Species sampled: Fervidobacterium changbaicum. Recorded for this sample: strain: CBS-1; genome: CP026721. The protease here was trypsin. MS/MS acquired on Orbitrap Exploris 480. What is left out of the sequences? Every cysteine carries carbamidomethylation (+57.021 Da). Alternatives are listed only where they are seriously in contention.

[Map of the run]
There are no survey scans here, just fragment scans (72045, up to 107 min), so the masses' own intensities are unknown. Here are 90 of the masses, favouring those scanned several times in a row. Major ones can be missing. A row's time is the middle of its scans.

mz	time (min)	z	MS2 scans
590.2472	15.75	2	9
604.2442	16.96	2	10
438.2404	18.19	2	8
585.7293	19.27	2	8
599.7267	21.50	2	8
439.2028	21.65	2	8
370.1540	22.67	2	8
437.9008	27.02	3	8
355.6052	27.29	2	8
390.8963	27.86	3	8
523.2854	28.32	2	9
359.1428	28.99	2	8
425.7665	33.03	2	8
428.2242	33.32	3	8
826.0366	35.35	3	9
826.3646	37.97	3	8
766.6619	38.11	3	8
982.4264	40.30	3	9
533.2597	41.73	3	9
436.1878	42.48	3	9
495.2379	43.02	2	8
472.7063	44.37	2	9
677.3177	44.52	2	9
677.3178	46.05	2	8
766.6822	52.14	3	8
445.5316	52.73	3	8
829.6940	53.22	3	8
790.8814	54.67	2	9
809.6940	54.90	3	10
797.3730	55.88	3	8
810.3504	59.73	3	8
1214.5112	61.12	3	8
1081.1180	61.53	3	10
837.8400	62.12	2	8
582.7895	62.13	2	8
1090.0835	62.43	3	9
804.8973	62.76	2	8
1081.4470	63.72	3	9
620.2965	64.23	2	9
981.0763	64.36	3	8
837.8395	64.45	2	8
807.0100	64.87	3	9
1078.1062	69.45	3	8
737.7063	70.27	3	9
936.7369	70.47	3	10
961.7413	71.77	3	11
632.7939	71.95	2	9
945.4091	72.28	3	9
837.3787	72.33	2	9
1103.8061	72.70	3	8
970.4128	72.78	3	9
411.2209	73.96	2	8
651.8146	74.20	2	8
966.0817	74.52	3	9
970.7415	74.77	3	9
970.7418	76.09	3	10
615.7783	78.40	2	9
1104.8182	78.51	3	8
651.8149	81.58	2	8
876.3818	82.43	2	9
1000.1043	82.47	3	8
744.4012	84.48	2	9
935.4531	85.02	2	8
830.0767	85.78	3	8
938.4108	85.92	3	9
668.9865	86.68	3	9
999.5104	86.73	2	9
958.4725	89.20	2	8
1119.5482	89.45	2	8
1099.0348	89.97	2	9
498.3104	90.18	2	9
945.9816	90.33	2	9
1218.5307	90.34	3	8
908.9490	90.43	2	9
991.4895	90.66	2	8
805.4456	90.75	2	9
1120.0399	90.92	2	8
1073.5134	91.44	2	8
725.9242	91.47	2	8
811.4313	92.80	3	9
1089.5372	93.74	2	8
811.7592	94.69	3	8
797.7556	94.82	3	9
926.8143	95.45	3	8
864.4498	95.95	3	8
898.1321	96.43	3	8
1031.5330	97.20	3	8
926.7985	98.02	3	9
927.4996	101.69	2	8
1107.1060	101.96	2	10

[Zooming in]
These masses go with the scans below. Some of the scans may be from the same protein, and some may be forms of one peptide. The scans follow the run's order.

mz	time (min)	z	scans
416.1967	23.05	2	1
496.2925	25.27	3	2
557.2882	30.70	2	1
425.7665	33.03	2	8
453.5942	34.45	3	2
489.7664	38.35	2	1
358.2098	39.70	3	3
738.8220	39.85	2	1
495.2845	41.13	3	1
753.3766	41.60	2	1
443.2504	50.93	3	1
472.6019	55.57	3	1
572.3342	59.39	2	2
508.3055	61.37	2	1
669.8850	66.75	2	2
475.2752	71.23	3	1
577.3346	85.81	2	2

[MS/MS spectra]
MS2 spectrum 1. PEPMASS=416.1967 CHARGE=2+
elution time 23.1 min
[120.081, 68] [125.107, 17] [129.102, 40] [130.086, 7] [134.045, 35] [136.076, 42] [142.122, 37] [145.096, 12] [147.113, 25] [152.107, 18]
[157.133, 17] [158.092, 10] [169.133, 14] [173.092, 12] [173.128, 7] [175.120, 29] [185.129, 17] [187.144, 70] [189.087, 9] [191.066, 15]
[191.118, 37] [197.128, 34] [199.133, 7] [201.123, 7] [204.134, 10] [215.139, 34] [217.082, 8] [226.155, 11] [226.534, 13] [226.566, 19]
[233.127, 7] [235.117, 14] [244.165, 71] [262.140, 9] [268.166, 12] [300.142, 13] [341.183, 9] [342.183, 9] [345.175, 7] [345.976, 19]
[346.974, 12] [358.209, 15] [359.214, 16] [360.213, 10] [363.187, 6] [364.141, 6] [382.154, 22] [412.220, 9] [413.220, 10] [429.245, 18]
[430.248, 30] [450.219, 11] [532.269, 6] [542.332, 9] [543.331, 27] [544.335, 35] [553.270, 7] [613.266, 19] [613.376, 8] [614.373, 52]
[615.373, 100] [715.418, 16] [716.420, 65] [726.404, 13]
Peptide: none found

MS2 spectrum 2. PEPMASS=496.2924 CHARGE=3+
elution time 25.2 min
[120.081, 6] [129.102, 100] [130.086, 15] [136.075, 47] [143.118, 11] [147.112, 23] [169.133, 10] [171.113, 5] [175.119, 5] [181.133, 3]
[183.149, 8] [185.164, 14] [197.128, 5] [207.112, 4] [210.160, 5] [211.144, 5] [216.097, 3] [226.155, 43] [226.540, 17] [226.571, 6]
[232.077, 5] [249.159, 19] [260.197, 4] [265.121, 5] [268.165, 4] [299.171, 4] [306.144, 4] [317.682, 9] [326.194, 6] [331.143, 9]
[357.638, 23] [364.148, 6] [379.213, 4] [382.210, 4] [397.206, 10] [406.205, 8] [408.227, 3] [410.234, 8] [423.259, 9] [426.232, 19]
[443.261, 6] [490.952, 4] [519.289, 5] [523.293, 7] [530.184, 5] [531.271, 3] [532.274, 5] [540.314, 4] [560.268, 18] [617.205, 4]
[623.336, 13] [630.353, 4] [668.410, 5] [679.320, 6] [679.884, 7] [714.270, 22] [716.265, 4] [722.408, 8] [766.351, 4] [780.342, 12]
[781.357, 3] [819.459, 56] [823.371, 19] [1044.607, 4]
Peptide: KVTNPKPVAEYIK
Conf.: near certain, 99%
Source protein: Pyruvate ferredoxin oxidoreductase (CBS1_03510, A0ABX5QR03)
Interpreted peaks:
[120.081, 6][?] [129.102, 100][y1-H2O] [130.086, 15][y1-NH3] [136.075, 47][Y immonium] [143.118, 11][?] [147.112, 23][y1] [169.133, 10][?] [171.113, 5][?] [175.119, 5][?] [181.133, 3][?]
[183.149, 8][?] [185.164, 14][?] [197.128, 5][?] [207.112, 4][?] [210.160, 5][b2-H2O] [211.144, 5][b2-NH3] [216.097, 3][?] [226.155, 43][?] [226.540, 17][?] [226.571, 6][?]
[232.077, 5][?] [249.159, 19][?] [260.197, 4][y2] [265.121, 5][?] [268.165, 4][PVA internal] [299.171, 4][?] [306.144, 4][?] [317.682, 9][?] [326.194, 6][b6-NH3++] [331.143, 9][?]
[357.638, 23][?] [364.148, 6][AEY internal] [379.213, 4][?] [382.210, 4][?] [397.206, 10][PVAE internal] [406.205, 8][?] [408.227, 3][?] [410.234, 8][y7++] [423.259, 9][y3] [426.232, 19][b4-NH3]
[443.261, 6][b4] [490.952, 4][?] [519.289, 5][?] [523.293, 7][?] [530.184, 5][?] [531.271, 3][?] [532.274, 5][?] [540.314, 4][b5] [560.268, 18][PVAEY internal] [617.205, 4][?]
[623.336, 13][y5] [630.353, 4][y11++] [668.410, 5][b6] [679.320, 6][?] [679.884, 7][y12++] [714.270, 22][?] [716.265, 4][?] [722.408, 8][y6] [766.351, 4][?] [780.342, 12][?]
[781.357, 3][?] [819.459, 56][y7] [823.371, 19][?] [1044.607, 4][y9]

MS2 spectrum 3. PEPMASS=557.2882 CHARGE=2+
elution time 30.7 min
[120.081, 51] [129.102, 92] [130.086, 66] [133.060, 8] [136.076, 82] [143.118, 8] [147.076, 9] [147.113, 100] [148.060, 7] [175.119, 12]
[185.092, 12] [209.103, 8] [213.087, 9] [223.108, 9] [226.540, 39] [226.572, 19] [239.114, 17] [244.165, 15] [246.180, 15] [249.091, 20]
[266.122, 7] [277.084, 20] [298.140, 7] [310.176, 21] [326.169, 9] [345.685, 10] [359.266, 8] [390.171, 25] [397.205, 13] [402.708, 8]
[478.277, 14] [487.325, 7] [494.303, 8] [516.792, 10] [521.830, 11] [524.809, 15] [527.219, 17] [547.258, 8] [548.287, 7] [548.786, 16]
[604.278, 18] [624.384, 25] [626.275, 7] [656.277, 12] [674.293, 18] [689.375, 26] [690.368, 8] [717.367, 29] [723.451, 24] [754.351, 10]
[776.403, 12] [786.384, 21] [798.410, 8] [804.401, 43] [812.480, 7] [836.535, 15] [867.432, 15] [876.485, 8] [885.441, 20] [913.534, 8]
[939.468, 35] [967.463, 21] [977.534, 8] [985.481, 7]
Peptide: unidentified

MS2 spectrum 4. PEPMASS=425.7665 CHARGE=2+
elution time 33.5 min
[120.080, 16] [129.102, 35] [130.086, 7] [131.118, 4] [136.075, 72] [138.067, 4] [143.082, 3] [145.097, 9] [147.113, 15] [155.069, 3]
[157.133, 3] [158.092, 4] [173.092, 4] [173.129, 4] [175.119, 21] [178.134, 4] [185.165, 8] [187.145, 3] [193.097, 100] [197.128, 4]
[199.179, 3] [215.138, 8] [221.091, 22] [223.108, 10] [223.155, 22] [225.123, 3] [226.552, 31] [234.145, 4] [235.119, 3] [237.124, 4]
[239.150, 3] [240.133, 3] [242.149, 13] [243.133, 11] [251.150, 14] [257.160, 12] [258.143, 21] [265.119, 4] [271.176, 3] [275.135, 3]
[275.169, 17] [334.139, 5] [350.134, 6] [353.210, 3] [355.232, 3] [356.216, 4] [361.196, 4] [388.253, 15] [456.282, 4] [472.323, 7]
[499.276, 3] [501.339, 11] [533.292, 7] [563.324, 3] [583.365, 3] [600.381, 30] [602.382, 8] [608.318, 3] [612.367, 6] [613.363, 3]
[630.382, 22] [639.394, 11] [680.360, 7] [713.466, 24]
Peptide: unidentified

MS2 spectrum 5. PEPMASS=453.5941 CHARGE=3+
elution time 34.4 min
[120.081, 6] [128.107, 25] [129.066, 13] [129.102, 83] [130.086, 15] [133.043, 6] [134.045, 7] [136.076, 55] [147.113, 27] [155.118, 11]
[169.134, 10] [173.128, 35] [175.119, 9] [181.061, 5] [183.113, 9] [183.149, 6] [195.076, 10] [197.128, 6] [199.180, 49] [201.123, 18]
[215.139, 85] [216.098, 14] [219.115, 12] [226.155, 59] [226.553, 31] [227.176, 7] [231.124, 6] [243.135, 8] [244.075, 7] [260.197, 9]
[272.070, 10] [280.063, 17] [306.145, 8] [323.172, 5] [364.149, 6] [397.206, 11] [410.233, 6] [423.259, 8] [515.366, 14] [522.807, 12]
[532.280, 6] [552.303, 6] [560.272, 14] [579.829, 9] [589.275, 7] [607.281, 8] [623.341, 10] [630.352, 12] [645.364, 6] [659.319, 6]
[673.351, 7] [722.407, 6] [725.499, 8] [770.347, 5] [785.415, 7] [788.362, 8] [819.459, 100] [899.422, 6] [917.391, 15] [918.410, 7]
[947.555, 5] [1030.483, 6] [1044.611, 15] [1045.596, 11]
Compared with scan 2, this peptide measures about 128.09 Da lighter. Shared peaks include scan 2's y2, y3, y5, y6, y7, y7++, y9 and y11++.
Peptide: VTNPKPVAEYIK
Conf.: near certain, 99%
Source protein: Pyruvate ferredoxin oxidoreductase (CBS1_03510, A0ABX5QR03)
Interpreted peaks:
[120.081, 6][?] [128.107, 25][?] [129.066, 13][?] [129.102, 83][y1-H2O] [130.086, 15][y1-NH3] [133.043, 6][?] [134.045, 7][?] [136.076, 55][Y immonium] [147.113, 27][y1] [155.118, 11][?]
[169.134, 10][?] [173.128, 35][a2] [175.119, 9][?] [181.061, 5][?] [183.113, 9][b2-H2O] [183.149, 6][?] [195.076, 10][?] [197.128, 6][?] [199.180, 49][?] [201.123, 18][b2]
[215.139, 85][?] [216.098, 14][?] [219.115, 12][?] [226.155, 59][?] [226.553, 31][?] [227.176, 7][?] [231.124, 6][?] [243.135, 8][?] [244.075, 7][?] [260.197, 9][y2]
[272.070, 10][?] [280.063, 17][?] [306.145, 8][?] [323.172, 5][?] [364.149, 6][AEY internal] [397.206, 11][PVAE internal] [410.233, 6][y7++] [423.259, 8][y3] [515.366, 14][?] [522.807, 12][y9++]
[532.280, 6][?] [552.303, 6][y4] [560.272, 14][PVAEY internal] [579.829, 9][y10++] [589.275, 7][?] [607.281, 8][?] [623.341, 10][y5] [630.352, 12][y11++] [645.364, 6][?] [659.319, 6][?]
[673.351, 7][PVAEYI internal] [722.407, 6][y6] [725.499, 8][?] [770.347, 5][?] [785.415, 7][?] [788.362, 8][?] [819.459, 100][y7] [899.422, 6][?] [917.391, 15][?] [918.410, 7][?]
[947.555, 5][y8] [1030.483, 6][?] [1044.611, 15][y9] [1045.596, 11][?]

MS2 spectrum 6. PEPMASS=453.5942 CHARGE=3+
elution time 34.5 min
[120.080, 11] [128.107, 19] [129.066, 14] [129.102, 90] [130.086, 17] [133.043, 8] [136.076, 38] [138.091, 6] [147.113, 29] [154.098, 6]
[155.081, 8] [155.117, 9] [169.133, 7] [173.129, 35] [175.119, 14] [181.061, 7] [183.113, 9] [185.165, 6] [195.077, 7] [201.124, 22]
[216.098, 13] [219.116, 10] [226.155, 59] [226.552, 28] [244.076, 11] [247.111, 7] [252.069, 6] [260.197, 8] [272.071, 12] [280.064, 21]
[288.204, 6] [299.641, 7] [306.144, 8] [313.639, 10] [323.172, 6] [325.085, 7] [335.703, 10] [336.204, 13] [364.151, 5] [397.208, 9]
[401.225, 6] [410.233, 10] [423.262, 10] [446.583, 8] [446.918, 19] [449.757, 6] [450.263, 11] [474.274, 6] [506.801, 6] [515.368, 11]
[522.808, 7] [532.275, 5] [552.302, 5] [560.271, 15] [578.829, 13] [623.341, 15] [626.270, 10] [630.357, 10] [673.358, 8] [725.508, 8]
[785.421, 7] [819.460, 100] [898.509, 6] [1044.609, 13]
The same precursor as scan 5 and at about the same time. The peaks in common include scan 5's y3, y4, y5, y7, y7++, y9, y9++ and y11++.
Peptide: VTNPKPVAEYIK
Conf.: near certain, 99%
Source protein: Pyruvate ferredoxin oxidoreductase (CBS1_03510, A0ABX5QR03)
Interpreted peaks:
[120.080, 11][?] [128.107, 19][?] [129.066, 14][?] [129.102, 90][y1-H2O] [130.086, 17][y1-NH3] [133.043, 8][?] [136.076, 38][Y immonium] [138.091, 6][?] [147.113, 29][y1] [154.098, 6][?]
[155.081, 8][?] [155.117, 9][?] [169.133, 7][?] [173.129, 35][a2] [175.119, 14][?] [181.061, 7][?] [183.113, 9][b2-H2O] [185.165, 6][?] [195.077, 7][?] [201.124, 22][b2]
[216.098, 13][?] [219.116, 10][?] [226.155, 59][?] [226.552, 28][?] [244.076, 11][?] [247.111, 7][?] [252.069, 6][?] [260.197, 8][y2] [272.071, 12][?] [280.064, 21][?]
[288.204, 6][?] [299.641, 7][?] [306.144, 8][?] [313.639, 10][?] [323.172, 6][?] [325.085, 7][?] [335.703, 10][?] [336.204, 13][?] [364.151, 5][AEY internal] [397.208, 9][PVAE internal]
[401.225, 6][y7-H2O++] [410.233, 10][y7++] [423.262, 10][y3] [446.583, 8][?] [446.918, 19][?] [449.757, 6][?] [450.263, 11][?] [474.274, 6][?] [506.801, 6][?] [515.368, 11][?]
[522.808, 7][y9++] [532.275, 5][?] [552.302, 5][y4] [560.271, 15][PVAEY internal] [578.829, 13][?] [623.341, 15][y5] [626.270, 10][?] [630.357, 10][y11++] [673.358, 8][PVAEYI internal] [725.508, 8][?]
[785.421, 7][?] [819.460, 100][y7] [898.509, 6][?] [1044.609, 13][y9]

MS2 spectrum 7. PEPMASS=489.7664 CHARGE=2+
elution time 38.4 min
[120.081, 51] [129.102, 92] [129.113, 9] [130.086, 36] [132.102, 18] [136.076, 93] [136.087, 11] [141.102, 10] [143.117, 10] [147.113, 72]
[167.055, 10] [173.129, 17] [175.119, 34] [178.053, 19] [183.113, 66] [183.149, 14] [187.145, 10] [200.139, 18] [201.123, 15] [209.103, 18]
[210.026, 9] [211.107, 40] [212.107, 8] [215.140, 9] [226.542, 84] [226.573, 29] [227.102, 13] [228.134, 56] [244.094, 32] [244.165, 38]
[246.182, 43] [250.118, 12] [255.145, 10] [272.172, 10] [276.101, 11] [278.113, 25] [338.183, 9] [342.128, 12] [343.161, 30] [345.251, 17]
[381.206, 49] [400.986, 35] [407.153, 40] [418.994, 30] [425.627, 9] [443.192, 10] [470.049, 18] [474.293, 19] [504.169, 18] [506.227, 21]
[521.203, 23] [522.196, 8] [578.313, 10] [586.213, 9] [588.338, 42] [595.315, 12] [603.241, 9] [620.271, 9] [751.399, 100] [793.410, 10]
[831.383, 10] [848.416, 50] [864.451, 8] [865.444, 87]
Peptide: LNYNEVVK
Conf.: near certain, 99%
Source protein: Probable dual-specificity RNA methyltransferase RlmN (rlmN, A0ABX5QSQ0)
Interpreted peaks:
[120.081, 51][?] [129.102, 92][y1-H2O] [129.113, 9][?] [130.086, 36][y1-NH3] [132.102, 18][?] [136.076, 93][Y immonium] [136.087, 11][?] [141.102, 10][?] [143.117, 10][?] [147.113, 72][y1]
[167.055, 10][?] [173.129, 17][?] [175.119, 34][?] [178.053, 19][?] [183.113, 66][?] [183.149, 14][?] [187.145, 10][?] [200.139, 18][a2] [201.123, 15][?] [209.103, 18][?]
[210.026, 9][?] [211.107, 40][b2-NH3] [212.107, 8][?] [215.140, 9][?] [226.542, 84][?] [226.573, 29][?] [227.102, 13][?] [228.134, 56][b2] [244.094, 32][?] [244.165, 38][?]
[246.182, 43][y2] [250.118, 12][?] [255.145, 10][?] [272.172, 10][?] [276.101, 11][?] [278.113, 25][?] [338.183, 9][?] [342.128, 12][?] [343.161, 30][NEV internal] [345.251, 17][y3]
[381.206, 49][?] [400.986, 35][?] [407.153, 40][?] [418.994, 30][?] [425.627, 9][?] [443.192, 10][?] [470.049, 18][?] [474.293, 19][y4] [504.169, 18][?] [506.227, 21][YNEV internal]
[521.203, 23][NYNE internal] [522.196, 8][?] [578.313, 10][?] [586.213, 9][?] [588.338, 42][y5] [595.315, 12][?] [603.241, 9][?] [620.271, 9][?] [751.399, 100][y6] [793.410, 10][?]
[831.383, 10][?] [848.416, 50][y7-NH3] [864.451, 8][?] [865.444, 87][y7]

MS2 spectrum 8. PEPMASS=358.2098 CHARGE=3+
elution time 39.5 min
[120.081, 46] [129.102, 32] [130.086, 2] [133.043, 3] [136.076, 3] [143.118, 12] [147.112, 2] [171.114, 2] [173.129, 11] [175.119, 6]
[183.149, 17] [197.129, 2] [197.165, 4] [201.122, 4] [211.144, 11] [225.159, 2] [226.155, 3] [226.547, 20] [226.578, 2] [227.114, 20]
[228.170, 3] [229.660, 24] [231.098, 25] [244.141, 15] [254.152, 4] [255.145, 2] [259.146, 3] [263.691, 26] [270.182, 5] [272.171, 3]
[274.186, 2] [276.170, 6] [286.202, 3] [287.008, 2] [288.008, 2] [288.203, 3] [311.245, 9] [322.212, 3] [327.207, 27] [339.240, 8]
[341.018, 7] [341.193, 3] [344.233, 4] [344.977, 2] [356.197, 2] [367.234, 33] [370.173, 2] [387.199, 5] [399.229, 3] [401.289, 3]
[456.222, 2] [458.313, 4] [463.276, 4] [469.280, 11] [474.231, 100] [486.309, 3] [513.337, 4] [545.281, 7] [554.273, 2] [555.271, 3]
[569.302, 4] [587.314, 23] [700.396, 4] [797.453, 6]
Peptide: FKPLLSRPD
Conf.: near certain, 99%
Source protein: Pyruvate ferredoxin oxidoreductase (CBS1_03510, A0ABX5QR03)
Interpreted peaks:
[120.081, 46][F immonium] [129.102, 32][?] [130.086, 2][?] [133.043, 3][?] [136.076, 3][?] [143.118, 12][?] [147.112, 2][?] [171.114, 2][?] [173.129, 11][?] [175.119, 6][?]
[183.149, 17][?] [197.129, 2][?] [197.165, 4][?] [201.122, 4][?] [211.144, 11][?] [225.159, 2][?] [226.155, 3][?] [226.547, 20][?] [226.578, 2][?] [227.114, 20][?]
[228.170, 3][?] [229.660, 24][?] [231.098, 25][y2] [244.141, 15][?] [254.152, 4][?] [255.145, 2][?] [259.146, 3][b2-NH3] [263.691, 26][?] [270.182, 5][?] [272.171, 3][?]
[274.186, 2][?] [276.170, 6][b2] [286.202, 3][?] [287.008, 2][?] [288.008, 2][?] [288.203, 3][?] [311.245, 9][?] [322.212, 3][?] [327.207, 27][?] [339.240, 8][KPL internal]
[341.018, 7][?] [341.193, 3][SRP internal] [344.233, 4][?] [344.977, 2][?] [356.197, 2][b3-NH3] [367.234, 33][?] [370.173, 2][y3-NH3] [387.199, 5][y3] [399.229, 3][y7++] [401.289, 3][?]
[456.222, 2][y4-H2O] [458.313, 4][a4] [463.276, 4][y8++] [469.280, 11][b4-NH3] [474.231, 100][y4] [486.309, 3][b4] [513.337, 4][?] [545.281, 7][?] [554.273, 2][?] [555.271, 3][?]
[569.302, 4][y5-H2O] [587.314, 23][y5] [700.396, 4][y6] [797.453, 6][y7]

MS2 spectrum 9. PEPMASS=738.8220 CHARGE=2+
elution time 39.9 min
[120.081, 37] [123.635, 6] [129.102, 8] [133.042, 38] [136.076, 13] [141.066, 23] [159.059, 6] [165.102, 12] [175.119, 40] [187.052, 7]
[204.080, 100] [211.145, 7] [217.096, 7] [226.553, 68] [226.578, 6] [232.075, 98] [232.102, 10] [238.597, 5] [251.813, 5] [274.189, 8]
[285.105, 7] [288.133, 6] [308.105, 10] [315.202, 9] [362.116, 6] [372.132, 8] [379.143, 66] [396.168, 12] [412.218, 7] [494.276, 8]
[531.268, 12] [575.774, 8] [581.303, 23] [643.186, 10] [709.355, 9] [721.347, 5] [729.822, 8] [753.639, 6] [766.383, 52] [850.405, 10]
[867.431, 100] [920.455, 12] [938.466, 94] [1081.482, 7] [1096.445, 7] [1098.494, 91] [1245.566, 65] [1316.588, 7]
Peptide: CAFCATGQSGYVR
Conf.: near certain, 99%
Source protein: Probable dual-specificity RNA methyltransferase RlmN (rlmN, A0ABX5QSQ0)
Interpreted peaks:
[120.081, 37][F immonium] [123.635, 6][?] [129.102, 8][?] [133.042, 38][a1] [136.076, 13][Y immonium] [141.066, 23][?] [159.059, 6][?] [165.102, 12][?] [175.119, 40][y1] [187.052, 7][?]
[204.080, 100][a2] [211.145, 7][?] [217.096, 7][?] [226.553, 68][?] [226.578, 6][?] [232.075, 98][b2] [232.102, 10][?] [238.597, 5][?] [251.813, 5][?] [274.189, 8][y2]
[285.105, 7][?] [288.133, 6][?] [308.105, 10][FC internal] [315.202, 9][?] [362.116, 6][?] [372.132, 8][?] [379.143, 66][b3] [396.168, 12][?] [412.218, 7][?] [494.276, 8][y4]
[531.268, 12][?] [575.774, 8][?] [581.303, 23][y5] [643.186, 10][?] [709.355, 9][y6] [721.347, 5][?] [729.822, 8][prec-H2O++] [753.639, 6][?] [766.383, 52][y7] [850.405, 10][y8-NH3]
[867.431, 100][y8] [920.455, 12][y9-H2O] [938.466, 94][y9] [1081.482, 7][y10-NH3] [1096.445, 7][?] [1098.494, 91][y10] [1245.566, 65][y11] [1316.588, 7][?]

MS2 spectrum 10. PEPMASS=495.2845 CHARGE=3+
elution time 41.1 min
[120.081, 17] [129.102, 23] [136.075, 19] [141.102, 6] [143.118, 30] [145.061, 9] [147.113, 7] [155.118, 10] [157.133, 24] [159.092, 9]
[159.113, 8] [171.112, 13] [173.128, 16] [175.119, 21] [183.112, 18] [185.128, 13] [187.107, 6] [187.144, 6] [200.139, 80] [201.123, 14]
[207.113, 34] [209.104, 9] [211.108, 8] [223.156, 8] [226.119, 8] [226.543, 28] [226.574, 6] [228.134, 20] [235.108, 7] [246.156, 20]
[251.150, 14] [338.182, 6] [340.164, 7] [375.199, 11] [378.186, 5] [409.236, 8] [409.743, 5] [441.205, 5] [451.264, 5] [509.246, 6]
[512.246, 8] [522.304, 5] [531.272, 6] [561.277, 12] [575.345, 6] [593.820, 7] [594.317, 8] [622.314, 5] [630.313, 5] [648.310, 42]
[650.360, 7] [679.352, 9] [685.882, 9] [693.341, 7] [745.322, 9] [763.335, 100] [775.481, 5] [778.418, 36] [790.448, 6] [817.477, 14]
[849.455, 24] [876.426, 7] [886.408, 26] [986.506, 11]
Peptide: LAISLHAPTNYKR
Conf.: near certain, 99%
Source protein: Probable dual-specificity RNA methyltransferase RlmN (rlmN, A0ABX5QSQ0)
Interpreted peaks:
[120.081, 17][?] [129.102, 23][?] [136.075, 19][Y immonium] [141.102, 6][?] [143.118, 30][?] [145.061, 9][?] [147.113, 7][?] [155.118, 10][?] [157.133, 24][a2] [159.092, 9][?]
[159.113, 8][?] [171.112, 13][?] [173.128, 16][?] [175.119, 21][y1] [183.112, 18][?] [185.128, 13][b2] [187.107, 6][?] [187.144, 6][?] [200.139, 80][?] [201.123, 14][?]
[207.113, 34][?] [209.104, 9][?] [211.108, 8][?] [223.156, 8][?] [226.119, 8][?] [226.543, 28][?] [226.574, 6][?] [228.134, 20][?] [235.108, 7][?] [246.156, 20][?]
[251.150, 14][?] [338.182, 6][?] [340.164, 7][?] [375.199, 11][?] [378.186, 5][?] [409.236, 8][?] [409.743, 5][?] [441.205, 5][?] [451.264, 5][?] [509.246, 6][?]
[512.246, 8][?] [522.304, 5][?] [531.272, 6][?] [561.277, 12][?] [575.345, 6][?] [593.820, 7][y10++] [594.317, 8][y10++ iso1] [622.314, 5][?] [630.313, 5][?] [648.310, 42][?]
[650.360, 7][y11++] [679.352, 9][?] [685.882, 9][y12++] [693.341, 7][?] [745.322, 9][?] [763.335, 100][?] [775.481, 5][?] [778.418, 36][y6] [790.448, 6][?] [817.477, 14][?]
[849.455, 24][y7] [876.426, 7][?] [886.408, 26][?] [986.506, 11][y8]
Further peaks fit a co-eluting peptide: NLDSWEAR (2+), giving b2 228.134, y2 246.156, y3 375.199, y4 561.277, y5 648.310, y6 763.335

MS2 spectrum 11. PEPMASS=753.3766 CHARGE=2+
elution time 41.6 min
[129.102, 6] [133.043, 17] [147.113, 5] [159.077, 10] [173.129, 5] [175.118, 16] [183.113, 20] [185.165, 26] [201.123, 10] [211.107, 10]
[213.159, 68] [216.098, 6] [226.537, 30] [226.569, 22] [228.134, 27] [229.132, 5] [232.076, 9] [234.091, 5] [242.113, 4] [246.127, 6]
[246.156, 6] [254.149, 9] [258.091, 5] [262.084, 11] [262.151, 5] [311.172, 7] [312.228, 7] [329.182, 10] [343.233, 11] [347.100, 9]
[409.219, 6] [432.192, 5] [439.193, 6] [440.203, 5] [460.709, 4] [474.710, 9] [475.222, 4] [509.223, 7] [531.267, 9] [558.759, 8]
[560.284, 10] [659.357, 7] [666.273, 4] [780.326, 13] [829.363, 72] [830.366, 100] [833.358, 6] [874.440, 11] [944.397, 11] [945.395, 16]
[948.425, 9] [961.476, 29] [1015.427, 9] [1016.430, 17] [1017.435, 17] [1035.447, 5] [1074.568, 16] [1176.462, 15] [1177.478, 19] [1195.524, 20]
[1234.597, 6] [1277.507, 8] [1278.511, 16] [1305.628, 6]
Peptide: VTACISSQVGCPVK
Conf.: near certain, 99%
Source protein: Probable dual-specificity RNA methyltransferase RlmN (rlmN, A0ABX5QSQ0)
Interpreted peaks:
[129.102, 6][y1-H2O] [133.043, 17][C(cam) immonium] [147.113, 5][y1] [159.077, 10][?] [173.129, 5][a2] [175.118, 16][?] [183.113, 20][b2-H2O] [185.165, 26][?] [201.123, 10][b2] [211.107, 10][?]
[213.159, 68][?] [216.098, 6][?] [226.537, 30][?] [226.569, 22][?] [228.134, 27][?] [229.132, 5][?] [232.076, 9][?] [234.091, 5][?] [242.113, 4][?] [246.127, 6][?]
[246.156, 6][?] [254.149, 9][b3-H2O] [258.091, 5][?] [262.084, 11][?] [262.151, 5][?] [311.172, 7][?] [312.228, 7][?] [329.182, 10][?] [343.233, 11][y3] [347.100, 9][?]
[409.219, 6][?] [432.192, 5][b4] [439.193, 6][?] [440.203, 5][?] [460.709, 4][?] [474.710, 9][?] [475.222, 4][?] [509.223, 7][?] [531.267, 9][?] [558.759, 8][?]
[560.284, 10][y5] [659.357, 7][y6] [666.273, 4][?] [780.326, 13][?] [829.363, 72][?] [830.366, 100][b8-NH3] [833.358, 6][?] [874.440, 11][y8] [944.397, 11][?] [945.395, 16][?]
[948.425, 9][?] [961.476, 29][y9] [1015.427, 9][?] [1016.430, 17][?] [1017.435, 17][?] [1035.447, 5][?] [1074.568, 16][y10] [1176.462, 15][?] [1177.478, 19][?] [1195.524, 20][?]
[1234.597, 6][y11] [1277.507, 8][?] [1278.511, 16][?] [1305.628, 6][y12]

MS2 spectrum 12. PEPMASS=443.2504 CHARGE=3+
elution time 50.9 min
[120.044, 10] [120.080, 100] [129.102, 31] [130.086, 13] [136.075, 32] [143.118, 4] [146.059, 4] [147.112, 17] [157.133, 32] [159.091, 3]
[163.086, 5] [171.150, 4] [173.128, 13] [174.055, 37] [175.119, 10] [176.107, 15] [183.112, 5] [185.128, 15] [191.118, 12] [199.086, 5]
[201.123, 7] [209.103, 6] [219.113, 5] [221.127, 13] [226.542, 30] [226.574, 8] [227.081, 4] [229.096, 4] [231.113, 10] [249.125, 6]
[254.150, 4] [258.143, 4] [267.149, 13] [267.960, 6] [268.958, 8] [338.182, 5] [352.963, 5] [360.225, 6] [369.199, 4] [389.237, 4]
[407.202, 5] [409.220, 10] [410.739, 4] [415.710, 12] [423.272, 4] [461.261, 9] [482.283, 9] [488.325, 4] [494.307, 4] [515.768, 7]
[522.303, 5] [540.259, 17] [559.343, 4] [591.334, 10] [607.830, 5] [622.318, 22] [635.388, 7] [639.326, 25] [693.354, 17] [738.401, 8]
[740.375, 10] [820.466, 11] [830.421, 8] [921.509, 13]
Relative to scan 10, this peptide measures about 156.10 Da lighter. Shared peaks include scan 10's b2. Moved by the same mass, divided by the ion's charge: that scan's y6 to 622.318 (y5 here), y7 to 693.354 (y6 here), y8 to 830.421 (y7 here), y10++ to 515.768 (y9++ here), y12++ to 607.830 (y11++ here).
Peptide: LAISLHAPTNYK
Conf.: near certain, 99%
Source protein: Probable dual-specificity RNA methyltransferase RlmN (rlmN, A0ABX5QSQ0)
Interpreted peaks:
[120.044, 10][?] [120.080, 100][?] [129.102, 31][y1-H2O] [130.086, 13][y1-NH3] [136.075, 32][Y immonium] [143.118, 4][?] [146.059, 4][?] [147.112, 17][y1] [157.133, 32][a2] [159.091, 3][?]
[163.086, 5][?] [171.150, 4][?] [173.128, 13][?] [174.055, 37][?] [175.119, 10][?] [176.107, 15][?] [183.112, 5][?] [185.128, 15][b2] [191.118, 12][?] [199.086, 5][?]
[201.123, 7][?] [209.103, 6][?] [219.113, 5][?] [221.127, 13][?] [226.542, 30][?] [226.574, 8][?] [227.081, 4][?] [229.096, 4][?] [231.113, 10][?] [249.125, 6][?]
[254.150, 4][?] [258.143, 4][?] [267.149, 13][?] [267.960, 6][?] [268.958, 8][?] [338.182, 5][SLH internal] [352.963, 5][?] [360.225, 6][?] [369.199, 4][?] [389.237, 4][?]
[407.202, 5][y7-NH3++] [409.220, 10][SLHA internal] [410.739, 4][?] [415.710, 12][y7++] [423.272, 4][?] [461.261, 9][?] [482.283, 9][?] [488.325, 4][?] [494.307, 4][?] [515.768, 7][y9++]
[522.303, 5][?] [540.259, 17][?] [559.343, 4][?] [591.334, 10][?] [607.830, 5][y11++] [622.318, 22][y5] [635.388, 7][b6] [639.326, 25][?] [693.354, 17][y6] [738.401, 8][?]
[740.375, 10][?] [820.466, 11][?] [830.421, 8][y7] [921.509, 13][?]

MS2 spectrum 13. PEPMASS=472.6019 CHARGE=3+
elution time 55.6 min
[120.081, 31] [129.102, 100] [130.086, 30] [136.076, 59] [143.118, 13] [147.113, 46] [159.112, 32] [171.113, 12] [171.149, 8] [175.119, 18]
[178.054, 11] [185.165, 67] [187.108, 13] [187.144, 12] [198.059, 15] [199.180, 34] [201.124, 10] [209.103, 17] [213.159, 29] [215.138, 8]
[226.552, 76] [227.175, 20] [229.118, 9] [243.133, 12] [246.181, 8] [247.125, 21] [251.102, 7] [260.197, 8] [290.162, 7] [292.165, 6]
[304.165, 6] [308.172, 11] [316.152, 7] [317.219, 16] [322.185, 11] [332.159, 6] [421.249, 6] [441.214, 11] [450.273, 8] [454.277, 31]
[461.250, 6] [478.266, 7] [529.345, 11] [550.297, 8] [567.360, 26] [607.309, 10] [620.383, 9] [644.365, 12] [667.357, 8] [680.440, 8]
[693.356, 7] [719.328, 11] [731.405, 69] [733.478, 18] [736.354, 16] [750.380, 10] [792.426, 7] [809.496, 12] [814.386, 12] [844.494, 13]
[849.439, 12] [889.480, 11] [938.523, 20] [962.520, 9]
Peptide: KYSVEEIIHAVK
Conf.: near certain, 99%
Source protein: Probable dual-specificity RNA methyltransferase RlmN (rlmN, A0ABX5QSQ0)
Interpreted peaks:
[120.081, 31][?] [129.102, 100][y1-H2O] [130.086, 30][y1-NH3] [136.076, 59][Y immonium] [143.118, 13][?] [147.113, 46][y1] [159.112, 32][y3++] [171.113, 12][?] [171.149, 8][?] [175.119, 18][?]
[178.054, 11][?] [185.165, 67][?] [187.108, 13][?] [187.144, 12][?] [198.059, 15][?] [199.180, 34][?] [201.124, 10][?] [209.103, 17][?] [213.159, 29][?] [215.138, 8][?]
[226.552, 76][?] [227.175, 20][?] [229.118, 9][?] [243.133, 12][?] [246.181, 8][y2] [247.125, 21][?] [251.102, 7][?] [260.197, 8][?] [290.162, 7][?] [292.165, 6][b2]
[304.165, 6][?] [308.172, 11][HAV internal] [316.152, 7][SVE internal] [317.219, 16][y3] [322.185, 11][?] [332.159, 6][?] [421.249, 6][?] [441.214, 11][?] [450.273, 8][a4] [454.277, 31][y4]
[461.250, 6][y8-NH3++] [478.266, 7][b4] [529.345, 11][?] [550.297, 8][b9++] [567.360, 26][y5] [607.309, 10][b5] [620.383, 9][?] [644.365, 12][?] [667.357, 8][?] [680.440, 8][y6]
[693.356, 7][?] [719.328, 11][b6-NH3] [731.405, 69][?] [733.478, 18][?] [736.354, 16][b6] [750.380, 10][?] [792.426, 7][?] [809.496, 12][y7] [814.386, 12][?] [844.494, 13][?]
[849.439, 12][b7] [889.480, 11][?] [938.523, 20][y8] [962.520, 9][b8]

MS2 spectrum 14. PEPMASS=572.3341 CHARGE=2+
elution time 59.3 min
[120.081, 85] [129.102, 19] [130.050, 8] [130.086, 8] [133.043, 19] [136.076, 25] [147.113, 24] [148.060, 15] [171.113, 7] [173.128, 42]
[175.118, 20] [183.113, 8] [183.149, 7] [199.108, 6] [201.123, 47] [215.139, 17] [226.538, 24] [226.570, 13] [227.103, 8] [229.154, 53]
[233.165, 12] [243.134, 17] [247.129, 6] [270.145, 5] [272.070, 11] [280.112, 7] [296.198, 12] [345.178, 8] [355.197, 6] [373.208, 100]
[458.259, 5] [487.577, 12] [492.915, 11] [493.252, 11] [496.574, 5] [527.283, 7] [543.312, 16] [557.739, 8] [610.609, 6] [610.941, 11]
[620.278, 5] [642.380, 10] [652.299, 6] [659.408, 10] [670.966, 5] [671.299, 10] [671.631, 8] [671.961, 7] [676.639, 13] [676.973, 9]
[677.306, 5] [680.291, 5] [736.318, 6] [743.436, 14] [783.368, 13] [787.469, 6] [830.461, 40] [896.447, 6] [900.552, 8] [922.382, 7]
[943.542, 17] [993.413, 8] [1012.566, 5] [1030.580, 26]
Peptide: ISISTVGIPEK
Conf.: near certain, 99%
Source protein: Probable dual-specificity RNA methyltransferase RlmN (rlmN, A0ABX5QSQ0)
Interpreted peaks:
[120.081, 85][?] [129.102, 19][y1-H2O] [130.050, 8][?] [130.086, 8][y1-NH3] [133.043, 19][?] [136.076, 25][?] [147.113, 24][y1] [148.060, 15][?] [171.113, 7][?] [173.128, 42][a2]
[175.118, 20][?] [183.113, 8][b2-H2O] [183.149, 7][?] [199.108, 6][?] [201.123, 47][b2] [215.139, 17][?] [226.538, 24][?] [226.570, 13][?] [227.103, 8][?] [229.154, 53][?]
[233.165, 12][?] [243.134, 17][?] [247.129, 6][?] [270.145, 5][?] [272.070, 11][?] [280.112, 7][?] [296.198, 12][b3-H2O] [345.178, 8][STVG internal] [355.197, 6][y3-H2O] [373.208, 100][y3]
[458.259, 5][?] [487.577, 12][?] [492.915, 11][?] [493.252, 11][?] [496.574, 5][?] [527.283, 7][?] [543.312, 16][y5] [557.739, 8][?] [610.609, 6][?] [610.941, 11][?]
[620.278, 5][?] [642.380, 10][y6] [652.299, 6][?] [659.408, 10][?] [670.966, 5][?] [671.299, 10][?] [671.631, 8][?] [671.961, 7][?] [676.639, 13][?] [676.973, 9][?]
[677.306, 5][?] [680.291, 5][?] [736.318, 6][?] [743.436, 14][y7] [783.368, 13][?] [787.469, 6][?] [830.461, 40][y8] [896.447, 6][?] [900.552, 8][?] [922.382, 7][?]
[943.542, 17][y9] [993.413, 8][?] [1012.566, 5][y10-H2O] [1030.580, 26][y10]

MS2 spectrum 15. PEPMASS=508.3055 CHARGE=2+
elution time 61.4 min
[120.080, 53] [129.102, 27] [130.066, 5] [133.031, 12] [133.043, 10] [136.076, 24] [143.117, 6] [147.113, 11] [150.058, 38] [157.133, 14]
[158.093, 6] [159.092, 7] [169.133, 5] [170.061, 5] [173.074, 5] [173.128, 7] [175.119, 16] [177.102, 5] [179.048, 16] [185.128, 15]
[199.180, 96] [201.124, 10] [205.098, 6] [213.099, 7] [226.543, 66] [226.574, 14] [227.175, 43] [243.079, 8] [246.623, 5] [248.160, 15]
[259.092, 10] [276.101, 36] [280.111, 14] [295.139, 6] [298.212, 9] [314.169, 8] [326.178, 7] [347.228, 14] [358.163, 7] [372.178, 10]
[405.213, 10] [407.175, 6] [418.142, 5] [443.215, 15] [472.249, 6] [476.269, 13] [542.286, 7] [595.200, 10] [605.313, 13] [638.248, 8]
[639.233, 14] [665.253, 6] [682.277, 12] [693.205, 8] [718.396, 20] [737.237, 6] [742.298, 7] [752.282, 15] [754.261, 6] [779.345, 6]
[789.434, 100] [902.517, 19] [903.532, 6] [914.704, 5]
Peptide: LLALEEVTK
Conf.: near certain, 99%
Source protein: Pyruvate ferredoxin oxidoreductase (CBS1_03510, A0ABX5QR03)
Interpreted peaks:
[120.080, 53][?] [129.102, 27][y1-H2O] [130.066, 5][?] [133.031, 12][?] [133.043, 10][?] [136.076, 24][?] [143.117, 6][?] [147.113, 11][y1] [150.058, 38][?] [157.133, 14][?]
[158.093, 6][?] [159.092, 7][?] [169.133, 5][?] [170.061, 5][?] [173.074, 5][?] [173.128, 7][?] [175.119, 16][?] [177.102, 5][?] [179.048, 16][?] [185.128, 15][?]
[199.180, 96][a2] [201.124, 10][?] [205.098, 6][?] [213.099, 7][?] [226.543, 66][?] [226.574, 14][?] [227.175, 43][b2] [243.079, 8][?] [246.623, 5][?] [248.160, 15][y2]
[259.092, 10][?] [276.101, 36][?] [280.111, 14][?] [295.139, 6][?] [298.212, 9][b3] [314.169, 8][ALE internal] [326.178, 7][?] [347.228, 14][y3] [358.163, 7][EEV internal] [372.178, 10][LEE internal]
[405.213, 10][?] [407.175, 6][?] [418.142, 5][?] [443.215, 15][ALEE internal] [472.249, 6][?] [476.269, 13][y4] [542.286, 7][?] [595.200, 10][?] [605.313, 13][y5] [638.248, 8][?]
[639.233, 14][?] [665.253, 6][?] [682.277, 12][?] [693.205, 8][?] [718.396, 20][y6] [737.237, 6][?] [742.298, 7][?] [752.282, 15][?] [754.261, 6][?] [779.345, 6][?]
[789.434, 100][y7] [902.517, 19][y8] [903.532, 6][?] [914.704, 5][?]

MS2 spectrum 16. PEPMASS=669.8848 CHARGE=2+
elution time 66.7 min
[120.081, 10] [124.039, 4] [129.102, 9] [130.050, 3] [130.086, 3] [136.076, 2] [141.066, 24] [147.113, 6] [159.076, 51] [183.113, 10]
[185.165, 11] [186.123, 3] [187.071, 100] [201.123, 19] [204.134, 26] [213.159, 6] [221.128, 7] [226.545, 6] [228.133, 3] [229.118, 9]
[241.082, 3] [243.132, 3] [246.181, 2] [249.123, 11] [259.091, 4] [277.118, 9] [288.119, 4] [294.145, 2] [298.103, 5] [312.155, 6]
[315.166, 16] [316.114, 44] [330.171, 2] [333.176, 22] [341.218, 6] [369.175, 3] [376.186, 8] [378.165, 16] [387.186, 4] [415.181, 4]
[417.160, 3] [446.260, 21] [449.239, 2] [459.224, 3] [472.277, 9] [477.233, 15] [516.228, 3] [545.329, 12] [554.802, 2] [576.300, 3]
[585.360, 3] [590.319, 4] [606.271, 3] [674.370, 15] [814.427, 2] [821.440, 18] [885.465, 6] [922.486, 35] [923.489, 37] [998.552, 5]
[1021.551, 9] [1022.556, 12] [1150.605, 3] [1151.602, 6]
Peptide: IVQLANDLPEVK
Conf.: very likely, 90%
Source protein: Probable dual-specificity RNA methyltransferase RlmN (rlmN, A0ABX5QSQ0)
Interpreted peaks:
[120.081, 10][?] [124.039, 4][?] [129.102, 9][y1-H2O] [130.050, 3][?] [130.086, 3][y1-NH3] [136.076, 2][?] [141.066, 24][?] [147.113, 6][y1] [159.076, 51][?] [183.113, 10][?]
[185.165, 11][a2] [186.123, 3][?] [187.071, 100][?] [201.123, 19][?] [204.134, 26][?] [213.159, 6][b2] [221.128, 7][?] [226.545, 6][?] [228.133, 3][?] [229.118, 9][?]
[241.082, 3][?] [243.132, 3][?] [246.181, 2][y2] [249.123, 11][?] [259.091, 4][?] [277.118, 9][?] [288.119, 4][?] [294.145, 2][?] [298.103, 5][?] [312.155, 6][?]
[315.166, 16][?] [316.114, 44][?] [330.171, 2][?] [333.176, 22][?] [341.218, 6][b3] [369.175, 3][?] [376.186, 8][?] [378.165, 16][?] [387.186, 4][?] [415.181, 4][?]
[417.160, 3][?] [446.260, 21][?] [449.239, 2][?] [459.224, 3][?] [472.277, 9][y4] [477.233, 15][?] [516.228, 3][?] [545.329, 12][?] [554.802, 2][y10-H2O++] [576.300, 3][?]
[585.360, 3][y5] [590.319, 4][?] [606.271, 3][?] [674.370, 15][?] [814.427, 2][y7] [821.440, 18][?] [885.465, 6][y8] [922.486, 35][?] [923.489, 37][?] [998.552, 5][y9]
[1021.551, 9][?] [1022.556, 12][?] [1150.605, 3][?] [1151.602, 6][?]
Further peaks fit a co-eluting peptide: GEEVTFEVIEGK (2+), giving b2 187.071, y2 204.134, b3 316.114, y3 333.176, b4 415.181, y4 446.260, b5 516.228, y5 545.329, y6 674.370, y7 821.440, y8 922.486, y9 1021.551, y10 1150.605

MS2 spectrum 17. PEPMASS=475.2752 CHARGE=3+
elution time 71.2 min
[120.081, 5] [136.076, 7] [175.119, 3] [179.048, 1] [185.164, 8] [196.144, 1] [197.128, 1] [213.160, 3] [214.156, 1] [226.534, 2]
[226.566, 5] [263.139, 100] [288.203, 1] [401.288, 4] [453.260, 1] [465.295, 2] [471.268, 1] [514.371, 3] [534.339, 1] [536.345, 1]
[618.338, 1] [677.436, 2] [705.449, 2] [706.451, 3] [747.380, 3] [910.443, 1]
Peptide: NRVTFEYILIR
Conf.: near certain, 99%
Source protein: Probable dual-specificity RNA methyltransferase RlmN (rlmN, A0ABX5QSQ0)
Interpreted peaks:
[120.081, 5][F immonium] [136.076, 7][Y immonium] [175.119, 3][y1] [179.048, 1][?] [185.164, 8][?] [196.144, 1][?] [197.128, 1][?] [213.160, 3][?] [214.156, 1][?] [226.534, 2][?]
[226.566, 5][?] [263.139, 100][?] [288.203, 1][y2] [401.288, 4][y3] [453.260, 1][b4-H2O] [465.295, 2][?] [471.268, 1][b4] [514.371, 3][y4] [534.339, 1][?] [536.345, 1][?]
[618.338, 1][b5] [677.436, 2][y5] [705.449, 2][?] [706.451, 3][?] [747.380, 3][b6] [910.443, 1][b7]

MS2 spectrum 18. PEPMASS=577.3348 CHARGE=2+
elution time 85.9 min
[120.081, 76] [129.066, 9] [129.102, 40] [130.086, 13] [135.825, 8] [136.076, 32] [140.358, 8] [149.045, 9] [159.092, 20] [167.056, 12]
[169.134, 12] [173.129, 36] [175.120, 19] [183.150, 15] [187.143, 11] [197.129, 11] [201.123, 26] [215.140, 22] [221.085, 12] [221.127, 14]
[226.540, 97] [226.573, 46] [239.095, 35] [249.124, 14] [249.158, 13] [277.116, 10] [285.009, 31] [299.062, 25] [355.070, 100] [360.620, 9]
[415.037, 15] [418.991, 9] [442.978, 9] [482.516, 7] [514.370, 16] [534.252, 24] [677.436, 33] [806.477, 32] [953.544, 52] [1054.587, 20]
Compared with scan 17, this peptide measures about 270.15 Da lighter. Shared peaks include scan 17's y1, y4 and y5. Shifted by that mass: that scan's b4 to 201.123 (b2 here).
Peptide: VTFEYILIR
Conf.: near certain, 99%
Source protein: Probable dual-specificity RNA methyltransferase RlmN (rlmN, A0ABX5QSQ0)
Interpreted peaks:
[120.081, 76][F immonium] [129.066, 9][?] [129.102, 40][?] [130.086, 13][?] [135.825, 8][?] [136.076, 32][Y immonium] [140.358, 8][?] [149.045, 9][?] [159.092, 20][?] [167.056, 12][?]
[169.134, 12][?] [173.129, 36][a2] [175.120, 19][y1] [183.150, 15][?] [187.143, 11][?] [197.129, 11][?] [201.123, 26][b2] [215.140, 22][?] [221.085, 12][?] [221.127, 14][?]
[226.540, 97][?] [226.573, 46][?] [239.095, 35][?] [249.124, 14][?] [249.158, 13][?] [277.116, 10][?] [285.009, 31][?] [299.062, 25][?] [355.070, 100][?] [360.620, 9][?]
[415.037, 15][?] [418.991, 9][?] [442.978, 9][?] [482.516, 7][?] [514.370, 16][y4] [534.252, 24][?] [677.436, 33][y5] [806.477, 32][y6] [953.544, 52][y7] [1054.587, 20][y8]

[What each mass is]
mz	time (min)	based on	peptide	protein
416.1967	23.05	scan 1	no label	-
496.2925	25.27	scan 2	KVTNPKPVAEYIK	Pyruvate ferredoxin oxidoreductase (A0ABX5QR03)
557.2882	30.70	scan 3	no label	-
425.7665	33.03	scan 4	no label	-
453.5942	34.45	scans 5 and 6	VTNPKPVAEYIK	Pyruvate ferredoxin oxidoreductase (A0ABX5QR03)
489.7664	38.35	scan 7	LNYNEVVK	rlmN
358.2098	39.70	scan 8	FKPLLSRPD	Pyruvate ferredoxin oxidoreductase (A0ABX5QR03)
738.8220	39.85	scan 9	CAFCATGQSGYVR	rlmN
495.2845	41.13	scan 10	LAISLHAPTNYKR	rlmN
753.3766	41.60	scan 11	VTACISSQVGCPVK	rlmN
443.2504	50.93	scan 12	LAISLHAPTNYK	rlmN
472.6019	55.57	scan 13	KYSVEEIIHAVK	rlmN
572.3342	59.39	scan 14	ISISTVGIPEK	rlmN
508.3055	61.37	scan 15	LLALEEVTK	Pyruvate ferredoxin oxidoreductase (A0ABX5QR03)
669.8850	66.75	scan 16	IVQLANDLPEVK	rlmN
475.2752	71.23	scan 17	NRVTFEYILIR	rlmN
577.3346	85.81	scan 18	VTFEYILIR	rlmN

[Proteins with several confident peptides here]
- Scans 2, 5, 6, 8 and 15: 4 peptides of Pyruvate ferredoxin oxidoreductase (CBS1_03510, A0ABX5QR03). These scans cover residues 267-279, 284-292 and 311-319 of its 324 residues.
- Scans 7, 9, 10, 11, 12, 13, 14, 16, 17 and 18: 10 peptides of Probable dual-specificity RNA methyltransferase RlmN (rlmN, A0ABX5QSQ0). These scans cover residues 105-131, 166-173, 191-226, 235-246 and 254-264 of its 359 residues.